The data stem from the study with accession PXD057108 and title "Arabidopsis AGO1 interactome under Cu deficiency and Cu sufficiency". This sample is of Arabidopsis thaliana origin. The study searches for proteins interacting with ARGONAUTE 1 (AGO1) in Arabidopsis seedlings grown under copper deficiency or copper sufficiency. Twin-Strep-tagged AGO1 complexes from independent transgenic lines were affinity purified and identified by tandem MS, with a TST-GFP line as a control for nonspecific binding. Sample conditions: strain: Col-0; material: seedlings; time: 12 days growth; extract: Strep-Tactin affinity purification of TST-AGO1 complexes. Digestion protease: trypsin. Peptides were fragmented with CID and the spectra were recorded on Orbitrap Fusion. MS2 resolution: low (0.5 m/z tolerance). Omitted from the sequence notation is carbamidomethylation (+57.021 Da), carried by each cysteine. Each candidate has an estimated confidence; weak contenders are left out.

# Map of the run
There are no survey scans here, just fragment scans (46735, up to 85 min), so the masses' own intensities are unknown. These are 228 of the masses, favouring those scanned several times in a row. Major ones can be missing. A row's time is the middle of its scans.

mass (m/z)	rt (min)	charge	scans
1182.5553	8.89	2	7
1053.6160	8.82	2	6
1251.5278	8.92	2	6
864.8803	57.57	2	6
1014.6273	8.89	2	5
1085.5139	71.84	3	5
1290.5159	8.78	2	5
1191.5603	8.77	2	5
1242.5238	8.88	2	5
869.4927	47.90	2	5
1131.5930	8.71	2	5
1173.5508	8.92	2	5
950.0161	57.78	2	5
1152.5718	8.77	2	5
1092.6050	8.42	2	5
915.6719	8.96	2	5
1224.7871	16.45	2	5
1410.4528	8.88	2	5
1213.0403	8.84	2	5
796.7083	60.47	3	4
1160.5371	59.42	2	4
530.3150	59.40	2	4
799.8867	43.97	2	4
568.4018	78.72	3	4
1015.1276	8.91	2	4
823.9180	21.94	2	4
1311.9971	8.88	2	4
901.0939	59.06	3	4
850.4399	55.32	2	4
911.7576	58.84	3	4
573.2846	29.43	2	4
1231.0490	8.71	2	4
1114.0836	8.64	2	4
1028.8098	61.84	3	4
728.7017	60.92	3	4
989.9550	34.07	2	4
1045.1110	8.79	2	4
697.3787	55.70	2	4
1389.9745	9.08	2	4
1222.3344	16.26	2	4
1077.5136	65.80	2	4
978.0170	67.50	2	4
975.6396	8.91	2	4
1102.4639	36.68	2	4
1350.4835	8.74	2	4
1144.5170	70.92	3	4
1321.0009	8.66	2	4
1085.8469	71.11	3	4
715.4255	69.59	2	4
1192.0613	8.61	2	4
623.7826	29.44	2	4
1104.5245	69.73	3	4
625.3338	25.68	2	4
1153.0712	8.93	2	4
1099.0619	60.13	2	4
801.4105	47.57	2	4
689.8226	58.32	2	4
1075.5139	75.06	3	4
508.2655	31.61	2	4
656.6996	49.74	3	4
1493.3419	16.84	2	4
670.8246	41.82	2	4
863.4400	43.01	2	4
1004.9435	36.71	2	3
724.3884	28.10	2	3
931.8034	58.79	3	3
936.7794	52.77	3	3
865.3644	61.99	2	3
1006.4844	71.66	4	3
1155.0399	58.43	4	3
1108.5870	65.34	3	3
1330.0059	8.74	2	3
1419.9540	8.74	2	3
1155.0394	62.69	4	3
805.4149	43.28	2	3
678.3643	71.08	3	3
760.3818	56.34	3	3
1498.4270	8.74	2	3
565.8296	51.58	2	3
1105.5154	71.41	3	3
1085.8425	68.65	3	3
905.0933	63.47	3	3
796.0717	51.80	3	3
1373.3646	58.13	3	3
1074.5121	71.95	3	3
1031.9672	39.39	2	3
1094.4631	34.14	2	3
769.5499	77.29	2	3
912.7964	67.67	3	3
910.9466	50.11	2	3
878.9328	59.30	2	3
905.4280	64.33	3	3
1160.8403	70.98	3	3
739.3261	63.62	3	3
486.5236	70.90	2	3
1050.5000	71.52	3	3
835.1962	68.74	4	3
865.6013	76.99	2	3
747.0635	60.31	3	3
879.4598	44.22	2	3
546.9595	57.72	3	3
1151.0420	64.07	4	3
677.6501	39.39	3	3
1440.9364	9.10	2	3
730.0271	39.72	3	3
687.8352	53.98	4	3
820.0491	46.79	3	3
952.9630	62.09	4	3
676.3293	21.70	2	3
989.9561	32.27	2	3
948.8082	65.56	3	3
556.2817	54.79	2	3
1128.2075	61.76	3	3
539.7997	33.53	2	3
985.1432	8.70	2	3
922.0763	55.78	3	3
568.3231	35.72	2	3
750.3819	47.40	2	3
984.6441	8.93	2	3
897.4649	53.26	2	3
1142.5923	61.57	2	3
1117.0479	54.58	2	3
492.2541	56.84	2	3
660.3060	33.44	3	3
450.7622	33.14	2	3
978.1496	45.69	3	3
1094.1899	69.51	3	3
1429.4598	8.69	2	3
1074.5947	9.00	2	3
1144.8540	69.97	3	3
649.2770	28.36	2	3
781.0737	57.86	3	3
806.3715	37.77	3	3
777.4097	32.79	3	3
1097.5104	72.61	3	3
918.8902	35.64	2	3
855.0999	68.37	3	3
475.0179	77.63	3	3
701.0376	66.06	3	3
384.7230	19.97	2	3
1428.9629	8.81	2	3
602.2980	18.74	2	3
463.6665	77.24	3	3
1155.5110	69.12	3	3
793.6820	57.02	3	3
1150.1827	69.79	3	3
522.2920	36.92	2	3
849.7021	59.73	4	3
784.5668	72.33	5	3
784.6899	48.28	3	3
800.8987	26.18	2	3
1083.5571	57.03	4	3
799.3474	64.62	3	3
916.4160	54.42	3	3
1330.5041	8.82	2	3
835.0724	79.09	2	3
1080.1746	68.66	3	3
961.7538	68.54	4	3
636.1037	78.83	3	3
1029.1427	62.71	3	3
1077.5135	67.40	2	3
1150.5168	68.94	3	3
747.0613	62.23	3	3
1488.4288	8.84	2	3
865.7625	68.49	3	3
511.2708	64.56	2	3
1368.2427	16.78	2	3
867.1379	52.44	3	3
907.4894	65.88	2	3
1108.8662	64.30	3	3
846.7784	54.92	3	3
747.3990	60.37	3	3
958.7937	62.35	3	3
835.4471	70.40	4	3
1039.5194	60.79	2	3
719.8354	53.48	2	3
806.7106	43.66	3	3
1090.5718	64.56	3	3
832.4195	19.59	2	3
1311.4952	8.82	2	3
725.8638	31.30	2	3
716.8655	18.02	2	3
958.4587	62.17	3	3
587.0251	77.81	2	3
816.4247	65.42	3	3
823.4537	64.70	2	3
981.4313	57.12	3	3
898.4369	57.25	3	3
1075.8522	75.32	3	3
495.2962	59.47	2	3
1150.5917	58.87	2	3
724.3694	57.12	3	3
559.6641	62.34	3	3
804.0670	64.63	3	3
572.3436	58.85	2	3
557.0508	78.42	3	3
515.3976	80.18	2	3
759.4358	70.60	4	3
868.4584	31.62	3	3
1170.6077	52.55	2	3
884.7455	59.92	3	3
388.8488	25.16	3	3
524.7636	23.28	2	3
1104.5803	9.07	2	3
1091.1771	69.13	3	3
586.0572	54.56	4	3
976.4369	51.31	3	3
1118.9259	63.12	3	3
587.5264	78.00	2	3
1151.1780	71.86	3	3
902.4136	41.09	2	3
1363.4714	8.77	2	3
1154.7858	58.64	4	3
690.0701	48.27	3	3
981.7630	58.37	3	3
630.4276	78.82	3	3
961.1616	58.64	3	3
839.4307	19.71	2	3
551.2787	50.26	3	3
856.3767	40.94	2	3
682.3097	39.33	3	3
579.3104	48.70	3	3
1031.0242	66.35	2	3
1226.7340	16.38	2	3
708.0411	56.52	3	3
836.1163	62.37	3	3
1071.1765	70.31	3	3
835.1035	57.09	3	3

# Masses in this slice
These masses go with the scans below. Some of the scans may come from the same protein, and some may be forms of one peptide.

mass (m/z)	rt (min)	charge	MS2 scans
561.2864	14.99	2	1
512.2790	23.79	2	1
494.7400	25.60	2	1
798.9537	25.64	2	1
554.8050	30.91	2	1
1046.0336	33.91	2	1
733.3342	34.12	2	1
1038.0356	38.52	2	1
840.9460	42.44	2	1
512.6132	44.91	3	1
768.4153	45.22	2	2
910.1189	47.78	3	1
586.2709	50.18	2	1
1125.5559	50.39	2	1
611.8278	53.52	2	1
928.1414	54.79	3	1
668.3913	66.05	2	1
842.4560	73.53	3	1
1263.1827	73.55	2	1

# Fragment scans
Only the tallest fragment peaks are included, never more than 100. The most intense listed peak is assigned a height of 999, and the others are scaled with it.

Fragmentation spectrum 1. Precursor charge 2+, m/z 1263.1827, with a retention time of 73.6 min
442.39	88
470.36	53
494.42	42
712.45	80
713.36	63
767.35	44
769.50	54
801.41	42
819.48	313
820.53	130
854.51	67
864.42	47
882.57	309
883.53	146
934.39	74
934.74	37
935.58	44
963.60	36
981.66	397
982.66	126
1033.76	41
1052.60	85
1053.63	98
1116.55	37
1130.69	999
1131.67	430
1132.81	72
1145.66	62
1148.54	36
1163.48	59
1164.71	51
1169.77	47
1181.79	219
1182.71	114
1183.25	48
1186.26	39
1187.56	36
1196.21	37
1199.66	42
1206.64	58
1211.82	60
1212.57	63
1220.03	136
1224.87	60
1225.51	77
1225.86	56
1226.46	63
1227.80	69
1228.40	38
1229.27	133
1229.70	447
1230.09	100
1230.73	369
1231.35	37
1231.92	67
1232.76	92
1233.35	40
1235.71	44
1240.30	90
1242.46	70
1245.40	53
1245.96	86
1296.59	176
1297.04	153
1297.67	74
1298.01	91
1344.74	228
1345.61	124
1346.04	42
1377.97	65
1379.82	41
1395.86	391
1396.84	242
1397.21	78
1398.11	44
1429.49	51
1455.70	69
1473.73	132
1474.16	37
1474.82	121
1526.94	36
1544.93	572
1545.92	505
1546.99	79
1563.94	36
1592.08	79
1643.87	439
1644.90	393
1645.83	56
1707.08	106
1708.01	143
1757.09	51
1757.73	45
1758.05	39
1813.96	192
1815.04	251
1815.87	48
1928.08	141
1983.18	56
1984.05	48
Suggested sequence: KLLDELGIVAEDVPVDEFTPLGR, probability 99%
Ion assignments: 442.39 [y4 or a4]; 470.36 [b4]; 712.45 [b6]; 769.50 [b7]; 801.41 [y7-H2O]; 819.48 [y7]; 820.53 [y7 isotope]; 882.57 [b8]; 883.53 [b8 isotope]; 934.39 [y8]; 963.60 [b9-H2O]; 981.66 [b9]; 982.66 [b9 isotope]; 1052.60 [b10]; 1130.69 [y10]; 1131.67 [y10 isotope]; 1181.79 [b11]; 1182.71 [b11 isotope]; 1212.57 [y11-NH3]; 1229.70 [y11]; 1344.74 [y12]; 1345.61 [y12 isotope]; 1395.86 [b13]; 1396.84 [b13 isotope]; 1455.70 [y13-H2O]; 1473.73 [y13]; 1544.93 [y14]; 1545.92 [y14 isotope]; 1563.94 [a15]; 1592.08 [b15]; 1643.87 [y15]; 1644.90 [y15 isotope]; 1707.08 [b16]; 1757.09 [y16]; 1813.96 [y17]; 1815.04 [y17 isotope]; 1983.18 [b18]; 1984.05 [b18 isotope]

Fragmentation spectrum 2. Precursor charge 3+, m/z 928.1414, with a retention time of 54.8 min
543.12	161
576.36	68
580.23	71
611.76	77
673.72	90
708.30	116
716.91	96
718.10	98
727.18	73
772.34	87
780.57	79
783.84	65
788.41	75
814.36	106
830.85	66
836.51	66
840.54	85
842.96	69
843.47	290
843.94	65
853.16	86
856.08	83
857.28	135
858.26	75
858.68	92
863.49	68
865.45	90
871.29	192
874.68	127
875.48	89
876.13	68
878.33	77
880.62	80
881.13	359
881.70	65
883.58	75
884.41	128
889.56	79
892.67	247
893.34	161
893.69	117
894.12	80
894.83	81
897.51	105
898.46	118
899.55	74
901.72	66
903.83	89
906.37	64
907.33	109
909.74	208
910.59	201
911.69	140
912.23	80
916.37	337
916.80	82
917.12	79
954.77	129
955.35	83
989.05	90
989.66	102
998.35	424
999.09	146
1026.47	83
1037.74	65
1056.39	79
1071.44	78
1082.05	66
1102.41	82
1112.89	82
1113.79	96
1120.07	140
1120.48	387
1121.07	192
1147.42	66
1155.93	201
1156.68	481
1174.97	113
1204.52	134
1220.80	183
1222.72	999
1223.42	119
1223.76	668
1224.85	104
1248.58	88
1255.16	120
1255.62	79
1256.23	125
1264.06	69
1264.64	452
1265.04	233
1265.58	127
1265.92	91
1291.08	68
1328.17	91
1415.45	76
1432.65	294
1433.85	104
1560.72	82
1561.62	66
Suggested sequence: AAISESNDSPFKNAKPVEGIFFGTQK, probability 99%
Ion assignments: 580.23 [y5]; 716.91 [b14++]; 727.18 [y6]; 788.41 [b8]; 814.36 [y22+++]; 840.54 [y7]; 857.28 [b9-H2O]; 881.13 [y24+++]; 897.51 [y8]; 954.77 [y17++]; 955.35 [b10-NH3]; 998.35 [y18++]; 1026.47 [y9]; 1102.41 [b21++ or b11-NH3]; 1112.89 [y20++]; 1204.52 [b23++ or y11-H2O]; 1220.80 [y22++]; 1222.72 [y11]; 1264.06 [y23++]; 1432.65 [b14]; 1433.85 [b14 isotope]; 1560.72 [b15]; 1561.62 [b15 isotope]

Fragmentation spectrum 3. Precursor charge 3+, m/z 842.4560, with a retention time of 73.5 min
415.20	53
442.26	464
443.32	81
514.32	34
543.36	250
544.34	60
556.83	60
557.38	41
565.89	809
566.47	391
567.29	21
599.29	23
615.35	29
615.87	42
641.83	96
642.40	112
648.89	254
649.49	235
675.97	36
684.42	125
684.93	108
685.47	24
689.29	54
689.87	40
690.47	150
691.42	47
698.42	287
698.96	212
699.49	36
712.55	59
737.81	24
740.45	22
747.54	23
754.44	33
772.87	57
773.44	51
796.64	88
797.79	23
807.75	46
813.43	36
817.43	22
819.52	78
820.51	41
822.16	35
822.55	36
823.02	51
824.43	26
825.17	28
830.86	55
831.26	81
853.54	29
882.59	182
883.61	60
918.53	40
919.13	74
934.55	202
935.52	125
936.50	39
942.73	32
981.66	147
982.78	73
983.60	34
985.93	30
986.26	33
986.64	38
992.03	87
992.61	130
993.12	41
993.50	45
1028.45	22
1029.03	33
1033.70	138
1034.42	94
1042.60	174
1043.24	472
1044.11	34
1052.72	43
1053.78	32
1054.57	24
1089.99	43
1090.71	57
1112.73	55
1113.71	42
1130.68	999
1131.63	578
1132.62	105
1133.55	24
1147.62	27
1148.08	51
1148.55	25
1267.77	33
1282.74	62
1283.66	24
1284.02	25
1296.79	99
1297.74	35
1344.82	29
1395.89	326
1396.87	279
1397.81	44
The same neutral mass as scan 1, in a different charge state and at about the same time. Shared peaks include that scan's b8, b9, b10, b13, y7, y8, y10 and y12.
Suggested sequence: KLLDELGIVAEDVPVDEFTPLGR, probability 99%
Ion assignments: 442.26 [y4]; 443.32 [y4 isotope]; 543.36 [y5]; 544.34 [y5 isotope]; 565.89 [y10++]; 615.35 [y11++]; 648.89 [b12++]; 690.47 [y6]; 691.42 [y6 isotope]; 698.42 [b13++]; 712.55 [b6]; 796.64 [b15++]; 819.52 [y7]; 820.51 [y7 isotope]; 822.55 [y15++]; 882.59 [b8]; 883.61 [b8 isotope]; 918.53 [b17++]; 934.55 [y8]; 935.52 [y8 isotope]; 981.66 [b9]; 982.78 [b9 isotope]; 992.03 [b18++]; 1033.70 [y9 or b19-H2O++]; 1042.60 [b19++]; 1052.72 [b10]; 1053.78 [b10 isotope]; 1130.68 [y10]; 1131.63 [y10 isotope]; 1296.79 [b12]; 1297.74 [b12 isotope]; 1344.82 [y12]; 1395.89 [b13]; 1396.87 [b13 isotope]

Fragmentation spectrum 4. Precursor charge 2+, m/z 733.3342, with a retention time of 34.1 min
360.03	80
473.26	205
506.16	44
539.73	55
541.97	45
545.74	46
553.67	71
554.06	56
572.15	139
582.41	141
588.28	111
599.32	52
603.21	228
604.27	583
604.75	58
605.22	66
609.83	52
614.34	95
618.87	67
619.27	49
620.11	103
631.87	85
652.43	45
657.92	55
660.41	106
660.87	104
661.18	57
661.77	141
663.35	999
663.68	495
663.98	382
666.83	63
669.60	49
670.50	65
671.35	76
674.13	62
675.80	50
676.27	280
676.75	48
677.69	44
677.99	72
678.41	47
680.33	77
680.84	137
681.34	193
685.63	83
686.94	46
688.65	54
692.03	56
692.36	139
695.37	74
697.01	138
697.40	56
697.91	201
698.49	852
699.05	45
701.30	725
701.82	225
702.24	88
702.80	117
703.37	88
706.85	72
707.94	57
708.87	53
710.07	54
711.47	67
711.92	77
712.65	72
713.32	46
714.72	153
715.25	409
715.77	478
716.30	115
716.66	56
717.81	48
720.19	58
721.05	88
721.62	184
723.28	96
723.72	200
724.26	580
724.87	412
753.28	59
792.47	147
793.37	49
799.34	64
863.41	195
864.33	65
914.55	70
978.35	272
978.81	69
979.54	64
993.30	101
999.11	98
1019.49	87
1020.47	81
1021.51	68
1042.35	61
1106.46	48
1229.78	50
Suggested sequence: (+42.01)-TDTKDAGM(+15.99)DAVQR, probability 99%
Ion assignments: 360.03 [b3]; 473.26 [y4]; 582.41 [b11++]; 588.28 [y5]; 603.21 [b5]; 604.27 [y11++]; 661.77 [y12++]; 713.32 [b7-H2O]; 724.26 [p-H2O++]; 792.47 [y7]; 793.37 [y7 isotope]; 863.41 [y8]; 864.33 [y8 isotope]; 978.35 [y9]; 993.30 [b9]; 1106.46 [y10]

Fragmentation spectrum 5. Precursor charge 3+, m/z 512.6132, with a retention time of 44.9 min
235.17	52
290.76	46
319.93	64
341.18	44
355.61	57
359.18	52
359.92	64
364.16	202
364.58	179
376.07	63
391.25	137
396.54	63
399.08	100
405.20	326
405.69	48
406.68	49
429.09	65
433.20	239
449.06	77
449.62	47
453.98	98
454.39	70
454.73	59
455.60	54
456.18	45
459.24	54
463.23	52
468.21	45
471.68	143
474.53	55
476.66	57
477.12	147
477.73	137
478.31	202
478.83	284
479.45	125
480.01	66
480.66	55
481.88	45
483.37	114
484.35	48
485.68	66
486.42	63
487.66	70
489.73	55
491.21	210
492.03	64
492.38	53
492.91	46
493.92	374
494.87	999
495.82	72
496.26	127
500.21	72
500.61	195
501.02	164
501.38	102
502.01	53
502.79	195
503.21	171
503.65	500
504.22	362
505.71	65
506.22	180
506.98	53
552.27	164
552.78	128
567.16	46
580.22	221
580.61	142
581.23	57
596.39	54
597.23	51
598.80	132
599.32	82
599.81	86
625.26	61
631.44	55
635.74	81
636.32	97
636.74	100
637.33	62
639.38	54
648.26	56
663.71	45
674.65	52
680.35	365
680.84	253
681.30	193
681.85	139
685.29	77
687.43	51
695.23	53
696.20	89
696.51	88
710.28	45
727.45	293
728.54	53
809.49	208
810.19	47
Suggested sequence: NAKPVEGIFFGTQK, probability 99%
Ion assignments: 405.20 [b8++]; 433.20 [y4]; 478.83 [b9++]; 552.27 [b10++]; 580.22 [y5]; 639.38 [b6]; 696.51 [b7]; 727.45 [y6]; 728.54 [y6 isotope]; 809.49 [b8]

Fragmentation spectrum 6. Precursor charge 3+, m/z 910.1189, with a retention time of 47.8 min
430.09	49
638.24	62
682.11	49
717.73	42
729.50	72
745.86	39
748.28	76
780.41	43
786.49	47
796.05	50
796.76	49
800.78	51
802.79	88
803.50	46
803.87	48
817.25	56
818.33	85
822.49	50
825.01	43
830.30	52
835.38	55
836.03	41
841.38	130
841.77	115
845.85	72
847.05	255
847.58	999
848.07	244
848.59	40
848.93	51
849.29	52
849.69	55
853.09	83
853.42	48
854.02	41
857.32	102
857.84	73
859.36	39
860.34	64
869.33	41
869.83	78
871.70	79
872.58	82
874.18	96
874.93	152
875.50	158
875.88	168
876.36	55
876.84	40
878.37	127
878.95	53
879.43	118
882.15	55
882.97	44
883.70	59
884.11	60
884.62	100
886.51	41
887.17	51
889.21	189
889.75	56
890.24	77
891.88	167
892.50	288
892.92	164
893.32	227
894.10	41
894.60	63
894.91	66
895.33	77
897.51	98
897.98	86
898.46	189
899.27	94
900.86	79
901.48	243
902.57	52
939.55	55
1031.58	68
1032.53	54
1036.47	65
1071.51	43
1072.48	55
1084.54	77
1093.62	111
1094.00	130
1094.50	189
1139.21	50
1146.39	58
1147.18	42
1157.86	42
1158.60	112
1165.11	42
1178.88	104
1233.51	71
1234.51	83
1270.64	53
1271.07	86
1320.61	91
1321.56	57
Suggested sequence: TSPQKNALVAIFHSSDDSNENVTPR isolated at M+1, probability 90%
Ion assignments: 802.79 [y14++]; 822.49 [b8-H2O]; 847.58 [y23+++]; 894.91 [y16++]; 897.51 [b17-H2O++]; 898.46 [y8-H2O]; 899.27 [y8-H2O isotope]; 939.55 [b9]; 1031.58 [y9]; 1032.53 [y9 isotope]; 1094.00 [y20++]; 1146.39 [y10]; 1233.51 [y11]; 1320.61 [y12]; 1321.56 [y12 isotope]

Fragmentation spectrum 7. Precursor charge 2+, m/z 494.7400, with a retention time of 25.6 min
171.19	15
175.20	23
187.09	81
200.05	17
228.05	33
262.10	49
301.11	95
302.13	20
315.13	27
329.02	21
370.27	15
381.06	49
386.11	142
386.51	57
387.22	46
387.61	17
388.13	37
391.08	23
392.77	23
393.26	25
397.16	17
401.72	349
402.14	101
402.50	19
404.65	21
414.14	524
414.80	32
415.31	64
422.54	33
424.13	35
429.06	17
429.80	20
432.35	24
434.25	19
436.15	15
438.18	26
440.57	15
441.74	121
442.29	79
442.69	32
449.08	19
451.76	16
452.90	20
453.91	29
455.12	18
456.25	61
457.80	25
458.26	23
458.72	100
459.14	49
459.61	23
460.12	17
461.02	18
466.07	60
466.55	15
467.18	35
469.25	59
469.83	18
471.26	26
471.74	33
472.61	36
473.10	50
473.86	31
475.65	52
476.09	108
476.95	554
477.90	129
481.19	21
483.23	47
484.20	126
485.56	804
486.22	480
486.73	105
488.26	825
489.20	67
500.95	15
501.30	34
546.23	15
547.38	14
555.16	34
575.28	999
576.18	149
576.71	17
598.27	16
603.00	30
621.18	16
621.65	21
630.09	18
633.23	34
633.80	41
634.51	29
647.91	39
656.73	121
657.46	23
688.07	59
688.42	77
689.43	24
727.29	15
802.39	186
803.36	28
Suggested sequence: GENLSPESR, probability 99%
Ion assignments: 175.20 [y1]; 187.09 [b2]; 262.10 [y2]; 301.11 [b3]; 401.72 [y7++]; 414.14 [b4]; 471.26 [y4-NH3]; 483.23 [b5-H2O]; 484.20 [b5-NH3]; 485.56 [p-H2O++]; 488.26 [y4]; 489.20 [y4 isotope]; 501.30 [b5]; 575.28 [y5]; 576.18 [y5 isotope]; 688.42 [y6]; 689.43 [y6 isotope]; 802.39 [y7]; 803.36 [y7 isotope]

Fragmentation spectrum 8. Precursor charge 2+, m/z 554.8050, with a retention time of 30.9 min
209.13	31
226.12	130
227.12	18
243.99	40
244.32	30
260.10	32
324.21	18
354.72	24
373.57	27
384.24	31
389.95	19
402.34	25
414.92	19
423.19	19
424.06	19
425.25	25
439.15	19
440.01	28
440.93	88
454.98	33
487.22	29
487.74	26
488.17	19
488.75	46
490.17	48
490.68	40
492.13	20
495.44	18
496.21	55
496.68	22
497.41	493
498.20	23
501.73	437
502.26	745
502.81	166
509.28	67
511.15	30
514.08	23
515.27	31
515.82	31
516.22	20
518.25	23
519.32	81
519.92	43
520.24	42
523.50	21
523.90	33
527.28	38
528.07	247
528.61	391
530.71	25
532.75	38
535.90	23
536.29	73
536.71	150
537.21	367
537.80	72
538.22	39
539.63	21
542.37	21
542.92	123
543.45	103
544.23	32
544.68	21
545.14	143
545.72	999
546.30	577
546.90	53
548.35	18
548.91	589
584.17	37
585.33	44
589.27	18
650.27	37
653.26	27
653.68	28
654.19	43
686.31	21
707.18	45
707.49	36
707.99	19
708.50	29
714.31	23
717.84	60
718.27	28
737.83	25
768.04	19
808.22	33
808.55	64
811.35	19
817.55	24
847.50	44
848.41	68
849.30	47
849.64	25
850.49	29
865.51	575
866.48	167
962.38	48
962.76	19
Suggested sequence: DKGTGNLYIK, probability 99%
Ion assignments: 226.12 [b2-H2O]; 244.32 [b2]; 260.10 [y2]; 384.24 [b4-H2O]; 402.34 [b4]; 497.41 [y9++]; 519.32 [y4-NH3]; 536.29 [y4]; 545.72 [p-H2O++]; 686.31 [b7]; 707.49 [y6]; 808.55 [y7]; 847.50 [y8-H2O]; 865.51 [y8]; 866.48 [y8 isotope]

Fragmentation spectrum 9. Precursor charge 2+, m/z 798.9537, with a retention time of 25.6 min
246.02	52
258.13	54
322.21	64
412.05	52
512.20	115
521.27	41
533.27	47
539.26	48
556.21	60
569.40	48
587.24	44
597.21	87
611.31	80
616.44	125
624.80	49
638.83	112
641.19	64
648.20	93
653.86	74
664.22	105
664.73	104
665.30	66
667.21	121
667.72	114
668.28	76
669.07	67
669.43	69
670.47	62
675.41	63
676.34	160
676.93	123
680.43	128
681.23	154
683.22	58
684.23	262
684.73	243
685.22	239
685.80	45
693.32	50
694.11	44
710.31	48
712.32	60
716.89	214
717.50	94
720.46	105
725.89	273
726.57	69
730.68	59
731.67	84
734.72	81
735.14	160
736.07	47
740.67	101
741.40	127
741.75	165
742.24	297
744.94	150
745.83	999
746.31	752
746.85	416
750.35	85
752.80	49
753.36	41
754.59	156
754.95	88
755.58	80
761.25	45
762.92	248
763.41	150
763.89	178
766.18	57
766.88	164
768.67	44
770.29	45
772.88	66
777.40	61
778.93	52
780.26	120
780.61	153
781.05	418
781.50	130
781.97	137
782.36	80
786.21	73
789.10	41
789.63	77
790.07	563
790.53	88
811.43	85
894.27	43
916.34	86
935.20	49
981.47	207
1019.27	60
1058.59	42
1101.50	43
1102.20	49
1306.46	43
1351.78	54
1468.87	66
Suggested sequence: KTEEKGITVVHEVK, probability 99%
Ion assignments: 246.02 [y2]; 512.20 [y4]; 611.31 [y5]; 616.44 [b5]; 693.32 [y6-NH3]; 710.31 [y6]; 725.89 [b13++ or y13-H2O++]; 735.14 [y13++]; 790.07 [p-H2O++]; 811.43 [y7]; 981.47 [y9]; 1351.78 [b12]; 1468.87 [y13]

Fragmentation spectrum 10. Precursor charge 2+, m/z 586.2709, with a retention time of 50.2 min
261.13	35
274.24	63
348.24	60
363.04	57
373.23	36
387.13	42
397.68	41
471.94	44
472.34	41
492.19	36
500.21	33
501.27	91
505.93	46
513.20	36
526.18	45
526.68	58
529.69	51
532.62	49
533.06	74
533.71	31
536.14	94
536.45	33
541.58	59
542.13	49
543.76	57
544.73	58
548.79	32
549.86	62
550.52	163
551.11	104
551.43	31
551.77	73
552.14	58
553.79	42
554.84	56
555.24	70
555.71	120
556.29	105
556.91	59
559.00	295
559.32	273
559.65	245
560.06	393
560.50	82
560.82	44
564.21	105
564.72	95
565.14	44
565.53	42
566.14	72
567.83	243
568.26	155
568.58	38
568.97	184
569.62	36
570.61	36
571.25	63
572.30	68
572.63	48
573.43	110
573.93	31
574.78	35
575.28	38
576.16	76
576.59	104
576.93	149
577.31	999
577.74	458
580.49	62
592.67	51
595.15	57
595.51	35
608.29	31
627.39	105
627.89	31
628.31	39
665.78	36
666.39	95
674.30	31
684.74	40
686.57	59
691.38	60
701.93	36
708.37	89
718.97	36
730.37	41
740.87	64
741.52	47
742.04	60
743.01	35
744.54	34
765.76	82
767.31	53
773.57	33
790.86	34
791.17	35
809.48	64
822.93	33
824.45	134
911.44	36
Suggested sequence: (+42.01)-AFSGTAMTDTK, probability 90%
Ion assignments: 261.13 [b2]; 348.24 [b3]; 559.32 [b6-H2O]; 577.74 [p-H2O++]; 666.39 [y6]; 708.37 [b7]; 809.48 [b8]; 824.45 [y8]; 911.44 [y9]

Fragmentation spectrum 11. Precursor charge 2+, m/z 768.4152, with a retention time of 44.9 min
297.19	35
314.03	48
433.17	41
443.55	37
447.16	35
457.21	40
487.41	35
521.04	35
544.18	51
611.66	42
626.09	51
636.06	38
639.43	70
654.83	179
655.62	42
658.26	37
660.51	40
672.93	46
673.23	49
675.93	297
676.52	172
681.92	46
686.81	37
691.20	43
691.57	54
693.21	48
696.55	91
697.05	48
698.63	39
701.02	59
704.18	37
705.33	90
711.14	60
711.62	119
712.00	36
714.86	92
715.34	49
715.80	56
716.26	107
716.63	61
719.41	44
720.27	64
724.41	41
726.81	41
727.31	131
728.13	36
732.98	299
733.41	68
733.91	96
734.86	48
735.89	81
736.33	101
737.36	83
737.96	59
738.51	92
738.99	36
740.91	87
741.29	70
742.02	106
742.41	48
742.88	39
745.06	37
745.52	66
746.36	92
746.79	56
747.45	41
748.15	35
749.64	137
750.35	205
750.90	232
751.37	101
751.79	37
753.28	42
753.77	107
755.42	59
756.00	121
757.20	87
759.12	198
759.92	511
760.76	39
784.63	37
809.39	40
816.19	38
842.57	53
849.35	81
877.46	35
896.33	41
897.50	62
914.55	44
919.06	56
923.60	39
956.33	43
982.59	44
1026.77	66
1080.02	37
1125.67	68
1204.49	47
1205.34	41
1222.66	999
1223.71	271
The same neutral mass as scan 5, in a different charge state and at about the same time. Shared peaks include that scan's b6, b7, b8, y4 and y6.
Suggested sequence: NAKPVEGIFFGTQK, probability 99%
Ion assignments: 297.19 [b3-NH3]; 433.17 [y4]; 639.43 [b6]; 675.93 [y12++]; 696.55 [b7]; 711.62 [y13++]; 727.31 [y6]; 728.13 [y6 isotope]; 809.39 [b8]; 897.50 [y8]; 1125.67 [y10]; 1222.66 [y11]; 1223.71 [y11 isotope]

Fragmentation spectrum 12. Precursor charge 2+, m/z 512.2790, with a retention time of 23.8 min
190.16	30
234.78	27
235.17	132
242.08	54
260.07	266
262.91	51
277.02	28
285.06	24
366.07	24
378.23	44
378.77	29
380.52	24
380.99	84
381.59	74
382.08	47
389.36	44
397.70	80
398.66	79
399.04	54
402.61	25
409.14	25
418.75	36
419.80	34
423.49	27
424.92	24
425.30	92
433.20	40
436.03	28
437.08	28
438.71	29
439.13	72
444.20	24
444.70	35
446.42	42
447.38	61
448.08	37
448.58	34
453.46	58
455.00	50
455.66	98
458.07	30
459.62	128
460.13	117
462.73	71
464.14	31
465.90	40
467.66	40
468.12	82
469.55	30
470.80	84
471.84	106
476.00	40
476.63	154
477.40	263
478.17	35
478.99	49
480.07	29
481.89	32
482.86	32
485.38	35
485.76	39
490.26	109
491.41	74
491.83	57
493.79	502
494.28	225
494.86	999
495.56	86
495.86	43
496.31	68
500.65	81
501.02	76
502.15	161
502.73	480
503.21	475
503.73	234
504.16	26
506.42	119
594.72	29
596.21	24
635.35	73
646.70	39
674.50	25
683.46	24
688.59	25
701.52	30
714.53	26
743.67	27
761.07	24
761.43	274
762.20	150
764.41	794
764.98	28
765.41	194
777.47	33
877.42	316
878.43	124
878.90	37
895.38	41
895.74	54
Suggested sequence: YVSREELK, probability 60%
Ion assignments: 235.17 [a2]; 260.07 [y2 or y4++]; 503.21 [p-H2O++]; 506.42 [b4]; 635.35 [b5]; 761.43 [y6]; 764.41 [b6]; 877.42 [b7]; 878.43 [b7 isotope]

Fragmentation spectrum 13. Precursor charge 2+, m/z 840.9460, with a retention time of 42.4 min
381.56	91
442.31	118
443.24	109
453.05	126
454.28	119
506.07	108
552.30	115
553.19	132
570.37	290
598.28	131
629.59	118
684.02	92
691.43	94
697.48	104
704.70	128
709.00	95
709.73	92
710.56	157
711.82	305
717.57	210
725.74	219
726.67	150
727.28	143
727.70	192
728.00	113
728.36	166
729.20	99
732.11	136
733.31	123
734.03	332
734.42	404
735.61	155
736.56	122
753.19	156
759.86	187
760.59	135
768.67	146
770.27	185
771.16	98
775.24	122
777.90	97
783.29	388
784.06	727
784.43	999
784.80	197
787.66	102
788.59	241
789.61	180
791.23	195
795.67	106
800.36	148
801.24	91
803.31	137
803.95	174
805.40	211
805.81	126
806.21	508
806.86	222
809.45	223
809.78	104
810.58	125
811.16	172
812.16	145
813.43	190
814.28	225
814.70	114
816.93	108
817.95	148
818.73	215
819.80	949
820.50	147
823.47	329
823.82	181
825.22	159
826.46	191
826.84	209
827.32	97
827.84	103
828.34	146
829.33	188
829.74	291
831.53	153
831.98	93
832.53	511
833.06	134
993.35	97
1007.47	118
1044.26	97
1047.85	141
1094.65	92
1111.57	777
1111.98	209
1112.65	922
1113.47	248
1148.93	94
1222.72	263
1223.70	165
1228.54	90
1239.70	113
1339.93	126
Suggested sequence: DVKVQPNPDEVAEIK, probability 99%
Ion assignments: 442.31 [b4]; 552.30 [b5-H2O]; 570.37 [b5]; 734.03 [y13++]; 783.29 [y14++]; 803.31 [y7]; 831.98 [p-H2O++]; 993.35 [b9]; 1111.57 [y10]; 1239.70 [y11]

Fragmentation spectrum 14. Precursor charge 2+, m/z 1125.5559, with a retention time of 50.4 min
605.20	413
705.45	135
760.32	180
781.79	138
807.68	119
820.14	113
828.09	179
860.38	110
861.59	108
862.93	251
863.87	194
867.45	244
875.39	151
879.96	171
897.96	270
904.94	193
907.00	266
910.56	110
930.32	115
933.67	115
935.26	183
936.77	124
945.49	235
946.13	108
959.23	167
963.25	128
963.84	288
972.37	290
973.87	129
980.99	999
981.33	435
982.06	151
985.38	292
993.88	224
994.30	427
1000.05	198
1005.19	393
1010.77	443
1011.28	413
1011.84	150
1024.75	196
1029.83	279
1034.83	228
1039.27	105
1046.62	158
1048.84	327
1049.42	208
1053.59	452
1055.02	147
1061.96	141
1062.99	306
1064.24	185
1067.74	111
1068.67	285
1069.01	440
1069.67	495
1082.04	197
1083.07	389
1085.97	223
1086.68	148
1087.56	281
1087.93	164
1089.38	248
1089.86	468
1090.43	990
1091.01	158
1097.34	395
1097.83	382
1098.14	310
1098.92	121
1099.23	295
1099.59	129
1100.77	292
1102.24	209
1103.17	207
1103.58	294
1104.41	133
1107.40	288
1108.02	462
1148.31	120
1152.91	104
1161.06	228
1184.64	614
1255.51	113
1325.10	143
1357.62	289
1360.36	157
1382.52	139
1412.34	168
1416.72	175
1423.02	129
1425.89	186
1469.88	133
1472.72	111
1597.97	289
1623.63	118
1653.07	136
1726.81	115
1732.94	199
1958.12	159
Suggested sequence: TKNAEARDNLATAIQEYAPSS, probability 90%
Ion assignments: 980.99 [b18++]; 1011.28 [y19++]; 1184.64 [b11]; 1469.88 [b14]; 1597.97 [b15]; 1726.81 [b16]

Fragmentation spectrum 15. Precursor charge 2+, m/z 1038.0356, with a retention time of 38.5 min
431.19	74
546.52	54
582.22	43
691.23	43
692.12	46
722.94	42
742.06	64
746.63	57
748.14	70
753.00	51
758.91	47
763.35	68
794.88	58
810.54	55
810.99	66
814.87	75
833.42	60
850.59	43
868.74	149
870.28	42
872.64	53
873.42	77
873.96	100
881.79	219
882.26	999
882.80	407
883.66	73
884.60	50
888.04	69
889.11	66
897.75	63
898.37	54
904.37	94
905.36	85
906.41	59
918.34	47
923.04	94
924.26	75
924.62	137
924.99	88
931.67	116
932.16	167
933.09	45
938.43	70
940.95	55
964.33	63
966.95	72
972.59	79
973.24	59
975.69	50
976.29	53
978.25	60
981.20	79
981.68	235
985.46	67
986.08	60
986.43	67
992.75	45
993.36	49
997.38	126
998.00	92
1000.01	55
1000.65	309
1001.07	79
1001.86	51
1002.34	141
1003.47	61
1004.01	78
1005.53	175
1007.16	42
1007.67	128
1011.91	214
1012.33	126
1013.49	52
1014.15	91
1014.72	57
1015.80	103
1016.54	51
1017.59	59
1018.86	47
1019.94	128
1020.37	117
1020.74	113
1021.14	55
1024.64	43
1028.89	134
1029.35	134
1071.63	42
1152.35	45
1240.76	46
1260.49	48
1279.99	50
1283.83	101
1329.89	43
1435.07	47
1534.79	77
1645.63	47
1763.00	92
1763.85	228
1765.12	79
Suggested sequence: NVVPMQQSSVTSASLDKQR, probability 99%
Ion assignments: 431.19 [y3]; 882.26 [y16++]; 904.37 [y8]; 931.67 [y17++]; 1005.53 [y9]; 1029.35 [p-H2O++]; 1534.79 [y14]; 1763.00 [y16]

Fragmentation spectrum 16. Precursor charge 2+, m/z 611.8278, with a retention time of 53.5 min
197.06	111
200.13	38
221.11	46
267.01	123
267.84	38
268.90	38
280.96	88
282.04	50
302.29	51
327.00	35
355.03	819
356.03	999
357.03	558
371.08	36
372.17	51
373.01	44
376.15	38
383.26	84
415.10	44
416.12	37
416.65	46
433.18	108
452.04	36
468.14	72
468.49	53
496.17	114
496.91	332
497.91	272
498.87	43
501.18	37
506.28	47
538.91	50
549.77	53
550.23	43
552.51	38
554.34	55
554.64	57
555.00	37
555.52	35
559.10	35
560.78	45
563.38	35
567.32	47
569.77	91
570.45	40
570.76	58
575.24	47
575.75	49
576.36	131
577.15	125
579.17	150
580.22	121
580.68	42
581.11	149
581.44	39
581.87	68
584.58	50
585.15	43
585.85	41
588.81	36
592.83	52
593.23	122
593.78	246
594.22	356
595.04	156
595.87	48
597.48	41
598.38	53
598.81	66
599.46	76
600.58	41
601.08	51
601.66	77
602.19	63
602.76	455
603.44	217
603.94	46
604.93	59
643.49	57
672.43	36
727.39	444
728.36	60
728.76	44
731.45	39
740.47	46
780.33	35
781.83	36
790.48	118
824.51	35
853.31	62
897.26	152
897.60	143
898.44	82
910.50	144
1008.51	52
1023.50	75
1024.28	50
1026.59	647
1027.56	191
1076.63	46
Relative to scan 11, this peptide measures about 313.17 Da lighter. The peaks in common include scan 11's y4, y6 and y8. Moved by the same mass: that scan's b7 to 383.26 (b4 here), b8 to 496.17 (b5 here).
Suggested sequence: PVEGIFFGTQK, probability 99%
Ion assignments: 197.06 [b2]; 376.15 [y3]; 383.26 [b4]; 433.18 [y4]; 496.17 [b5]; 602.76 [p-H2O++]; 643.49 [b6]; 727.39 [y6]; 728.36 [y6 isotope]; 790.48 [b7]; 897.26 [y8]; 1008.51 [y9-H2O]; 1026.59 [y9]; 1027.56 [y9 isotope]; 1076.63 [b10]

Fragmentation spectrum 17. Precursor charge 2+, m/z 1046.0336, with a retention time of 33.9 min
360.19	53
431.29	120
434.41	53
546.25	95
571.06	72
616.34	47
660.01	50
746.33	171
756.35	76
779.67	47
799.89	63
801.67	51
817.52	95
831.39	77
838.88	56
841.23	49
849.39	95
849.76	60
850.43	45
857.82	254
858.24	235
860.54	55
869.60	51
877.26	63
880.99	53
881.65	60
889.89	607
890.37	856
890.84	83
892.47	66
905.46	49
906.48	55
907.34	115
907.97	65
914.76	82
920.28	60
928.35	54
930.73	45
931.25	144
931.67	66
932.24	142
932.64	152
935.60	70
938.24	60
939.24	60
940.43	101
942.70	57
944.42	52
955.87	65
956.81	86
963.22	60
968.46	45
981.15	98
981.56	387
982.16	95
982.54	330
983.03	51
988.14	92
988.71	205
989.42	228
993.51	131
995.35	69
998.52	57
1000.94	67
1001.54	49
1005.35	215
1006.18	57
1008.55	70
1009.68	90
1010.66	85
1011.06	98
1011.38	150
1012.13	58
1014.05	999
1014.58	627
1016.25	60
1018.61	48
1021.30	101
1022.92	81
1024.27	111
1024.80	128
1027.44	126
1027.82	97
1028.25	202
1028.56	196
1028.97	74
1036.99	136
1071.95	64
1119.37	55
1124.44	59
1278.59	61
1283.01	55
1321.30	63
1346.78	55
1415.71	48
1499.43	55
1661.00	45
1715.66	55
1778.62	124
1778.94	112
Against scan 15, the neutral mass is about 16.00 Da heavier. Shared peaks include that scan's y3 and y9. Shifted by that mass, divided by the ion's charge: scan 15's y16 to 1778.62, y16++ to 890.37.
Suggested sequence: NVVPM(+15.99)QQSSVTSASLDKQR, probability 90%
Ion assignments: 431.29 [y3]; 546.25 [y4]; 746.33 [y6]; 817.52 [y7]; 890.37 [y16++]; 989.42 [y18++]; 1005.35 [y9]; 1006.18 [y9 isotope]; 1036.99 [p-H2O++]; 1278.59 [y12]; 1778.62 [y16]

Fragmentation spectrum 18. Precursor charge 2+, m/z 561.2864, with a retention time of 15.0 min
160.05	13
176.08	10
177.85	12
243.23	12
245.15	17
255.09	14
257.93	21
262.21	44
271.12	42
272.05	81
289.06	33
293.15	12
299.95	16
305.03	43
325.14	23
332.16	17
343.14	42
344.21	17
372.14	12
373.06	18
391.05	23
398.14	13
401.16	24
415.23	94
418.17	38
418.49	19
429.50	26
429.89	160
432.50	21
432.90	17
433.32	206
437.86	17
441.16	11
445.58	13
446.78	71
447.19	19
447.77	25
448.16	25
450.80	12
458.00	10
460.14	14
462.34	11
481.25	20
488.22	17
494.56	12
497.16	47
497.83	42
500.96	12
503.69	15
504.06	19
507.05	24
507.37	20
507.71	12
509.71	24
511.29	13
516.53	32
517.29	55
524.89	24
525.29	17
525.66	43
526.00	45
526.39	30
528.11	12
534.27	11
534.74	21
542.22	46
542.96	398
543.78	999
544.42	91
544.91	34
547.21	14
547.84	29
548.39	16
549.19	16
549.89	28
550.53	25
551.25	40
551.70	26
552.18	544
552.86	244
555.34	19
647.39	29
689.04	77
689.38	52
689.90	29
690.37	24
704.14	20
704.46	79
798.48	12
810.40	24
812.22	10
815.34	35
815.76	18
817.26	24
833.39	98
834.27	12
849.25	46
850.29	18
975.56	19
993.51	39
Suggested sequence: CKEGVDKGTK, probability 99%
Ion assignments: 271.12 [b2-H2O]; 272.05 [b2-NH3]; 289.06 [b2]; 305.03 [y3]; 401.16 [b3-NH3]; 415.23 [y4-H2O]; 418.17 [b3]; 433.32 [y4]; 552.18 [p-H2O++]; 647.39 [y6]; 689.38 [b6]; 704.46 [y7]; 815.34 [y8-H2O]; 817.26 [b7]; 833.39 [y8]; 834.27 [y8 isotope]

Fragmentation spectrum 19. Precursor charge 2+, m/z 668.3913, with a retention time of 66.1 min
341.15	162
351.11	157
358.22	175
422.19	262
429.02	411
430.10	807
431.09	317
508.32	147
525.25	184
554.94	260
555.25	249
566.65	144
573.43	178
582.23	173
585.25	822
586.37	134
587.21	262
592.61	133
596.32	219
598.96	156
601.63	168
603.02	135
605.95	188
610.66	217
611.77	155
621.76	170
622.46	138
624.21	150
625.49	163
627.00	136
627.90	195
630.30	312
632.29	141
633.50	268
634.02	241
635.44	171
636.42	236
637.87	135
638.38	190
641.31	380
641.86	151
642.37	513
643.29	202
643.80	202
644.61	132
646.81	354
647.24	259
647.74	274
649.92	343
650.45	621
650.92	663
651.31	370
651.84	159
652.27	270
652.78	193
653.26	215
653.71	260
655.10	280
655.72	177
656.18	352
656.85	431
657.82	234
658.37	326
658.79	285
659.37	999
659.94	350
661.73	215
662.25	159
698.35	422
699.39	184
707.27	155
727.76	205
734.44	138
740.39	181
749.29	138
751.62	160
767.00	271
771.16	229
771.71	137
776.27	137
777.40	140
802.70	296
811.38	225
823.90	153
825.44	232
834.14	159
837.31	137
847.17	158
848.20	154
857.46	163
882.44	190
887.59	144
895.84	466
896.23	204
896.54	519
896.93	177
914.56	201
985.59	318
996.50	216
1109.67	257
Suggested sequence: LLLNALLYAGM(+15.99)K, probability 99%
Ion assignments: 351.11 [y3]; 422.19 [y4]; 508.32 [b5-NH3]; 525.25 [b5]; 585.25 [y5]; 586.37 [y5 isotope]; 638.38 [b6]; 659.37 [p-H2O++]; 698.35 [y6]; 699.39 [y6 isotope]; 734.44 [b7-NH3]; 751.62 [b7]; 811.38 [y7]; 882.44 [y8]; 896.54 [b8-H2O]; 914.56 [b8]; 985.59 [b9]; 996.50 [y9]; 1109.67 [y10]

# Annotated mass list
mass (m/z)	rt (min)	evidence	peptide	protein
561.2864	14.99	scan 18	CKEGVDKGTK	RanBD1 domain-containing protein (A0A5S9XRF1)
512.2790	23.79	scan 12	YVSREELK (uncertain)	IPP2 (or a close relative), if the peptide is right
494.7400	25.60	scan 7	GENLSPESR	RanBD1 domain-containing protein (A0A5S9XRF1)
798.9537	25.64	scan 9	KTEEKGITVVHEVK	RanBD1 domain-containing protein (A0A5S9XRF1)
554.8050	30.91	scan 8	DKGTGNLYIK	RanBD1 domain-containing protein (A0A5S9XRF1)
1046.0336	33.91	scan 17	NVVPM(+15.99)QQSSVTSASLDKQR	RanBD1 domain-containing protein (A0A5S9XRF1)
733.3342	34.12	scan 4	(+42.01)-TDTKDAGM(+15.99)DAVQR	IPP2
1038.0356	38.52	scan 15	NVVPMQQSSVTSASLDKQR	RanBD1 domain-containing protein (A0A5S9XRF1)
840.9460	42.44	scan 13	DVKVQPNPDEVAEIK	IPP2
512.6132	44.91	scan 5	NAKPVEGIFFGTQK	RanBD1 domain-containing protein (A0A5S9XRF1)
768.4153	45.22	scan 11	NAKPVEGIFFGTQK	RanBD1 domain-containing protein (A0A5S9XRF1)
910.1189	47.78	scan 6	TSPQKNALVAIFHSSDDSNENVTPR isolated at M+1	RanBD1 domain-containing protein (A0A5S9XRF1)
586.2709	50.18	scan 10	(+42.01)-AFSGTAMTDTK	IPP2
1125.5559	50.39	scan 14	TKNAEARDNLATAIQEYAPSS	RanBD1 domain-containing protein (A0A5S9XRF1)
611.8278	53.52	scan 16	PVEGIFFGTQK	RanBD1 domain-containing protein (A0A5S9XRF1)
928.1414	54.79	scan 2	AAISESNDSPFKNAKPVEGIFFGTQK	RanBD1 domain-containing protein (A0A5S9XRF1)
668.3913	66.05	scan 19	LLLNALLYAGM(+15.99)K	RanBD1 domain-containing protein (A0A5S9XRF1)
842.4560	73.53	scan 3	KLLDELGIVAEDVPVDEFTPLGR	IPP2
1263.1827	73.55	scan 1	KLLDELGIVAEDVPVDEFTPLGR	IPP2

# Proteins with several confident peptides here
- Scans 1, 3, 4, 10 and 13: 4 peptides of Isopentenyl-diphosphate Delta-isomerase II, chloroplastic (IPP2, Q42553). These scans cover residues 46-65, 164-186 and 211-225 of its 284 residues. Scan 12 may belong here too.
- Scans 2, 5, 6, 7, 8, 9, 11, 14, 15, 16, 17, 18 and 19: 11 peptides of RanBD1 domain-containing protein (C24_LOCUS17670, A0A5S9XRF1). These scans cover residues 7-51, 114-122, 317-330, 347-366, 381-417 and 423-443 of its 443 residues.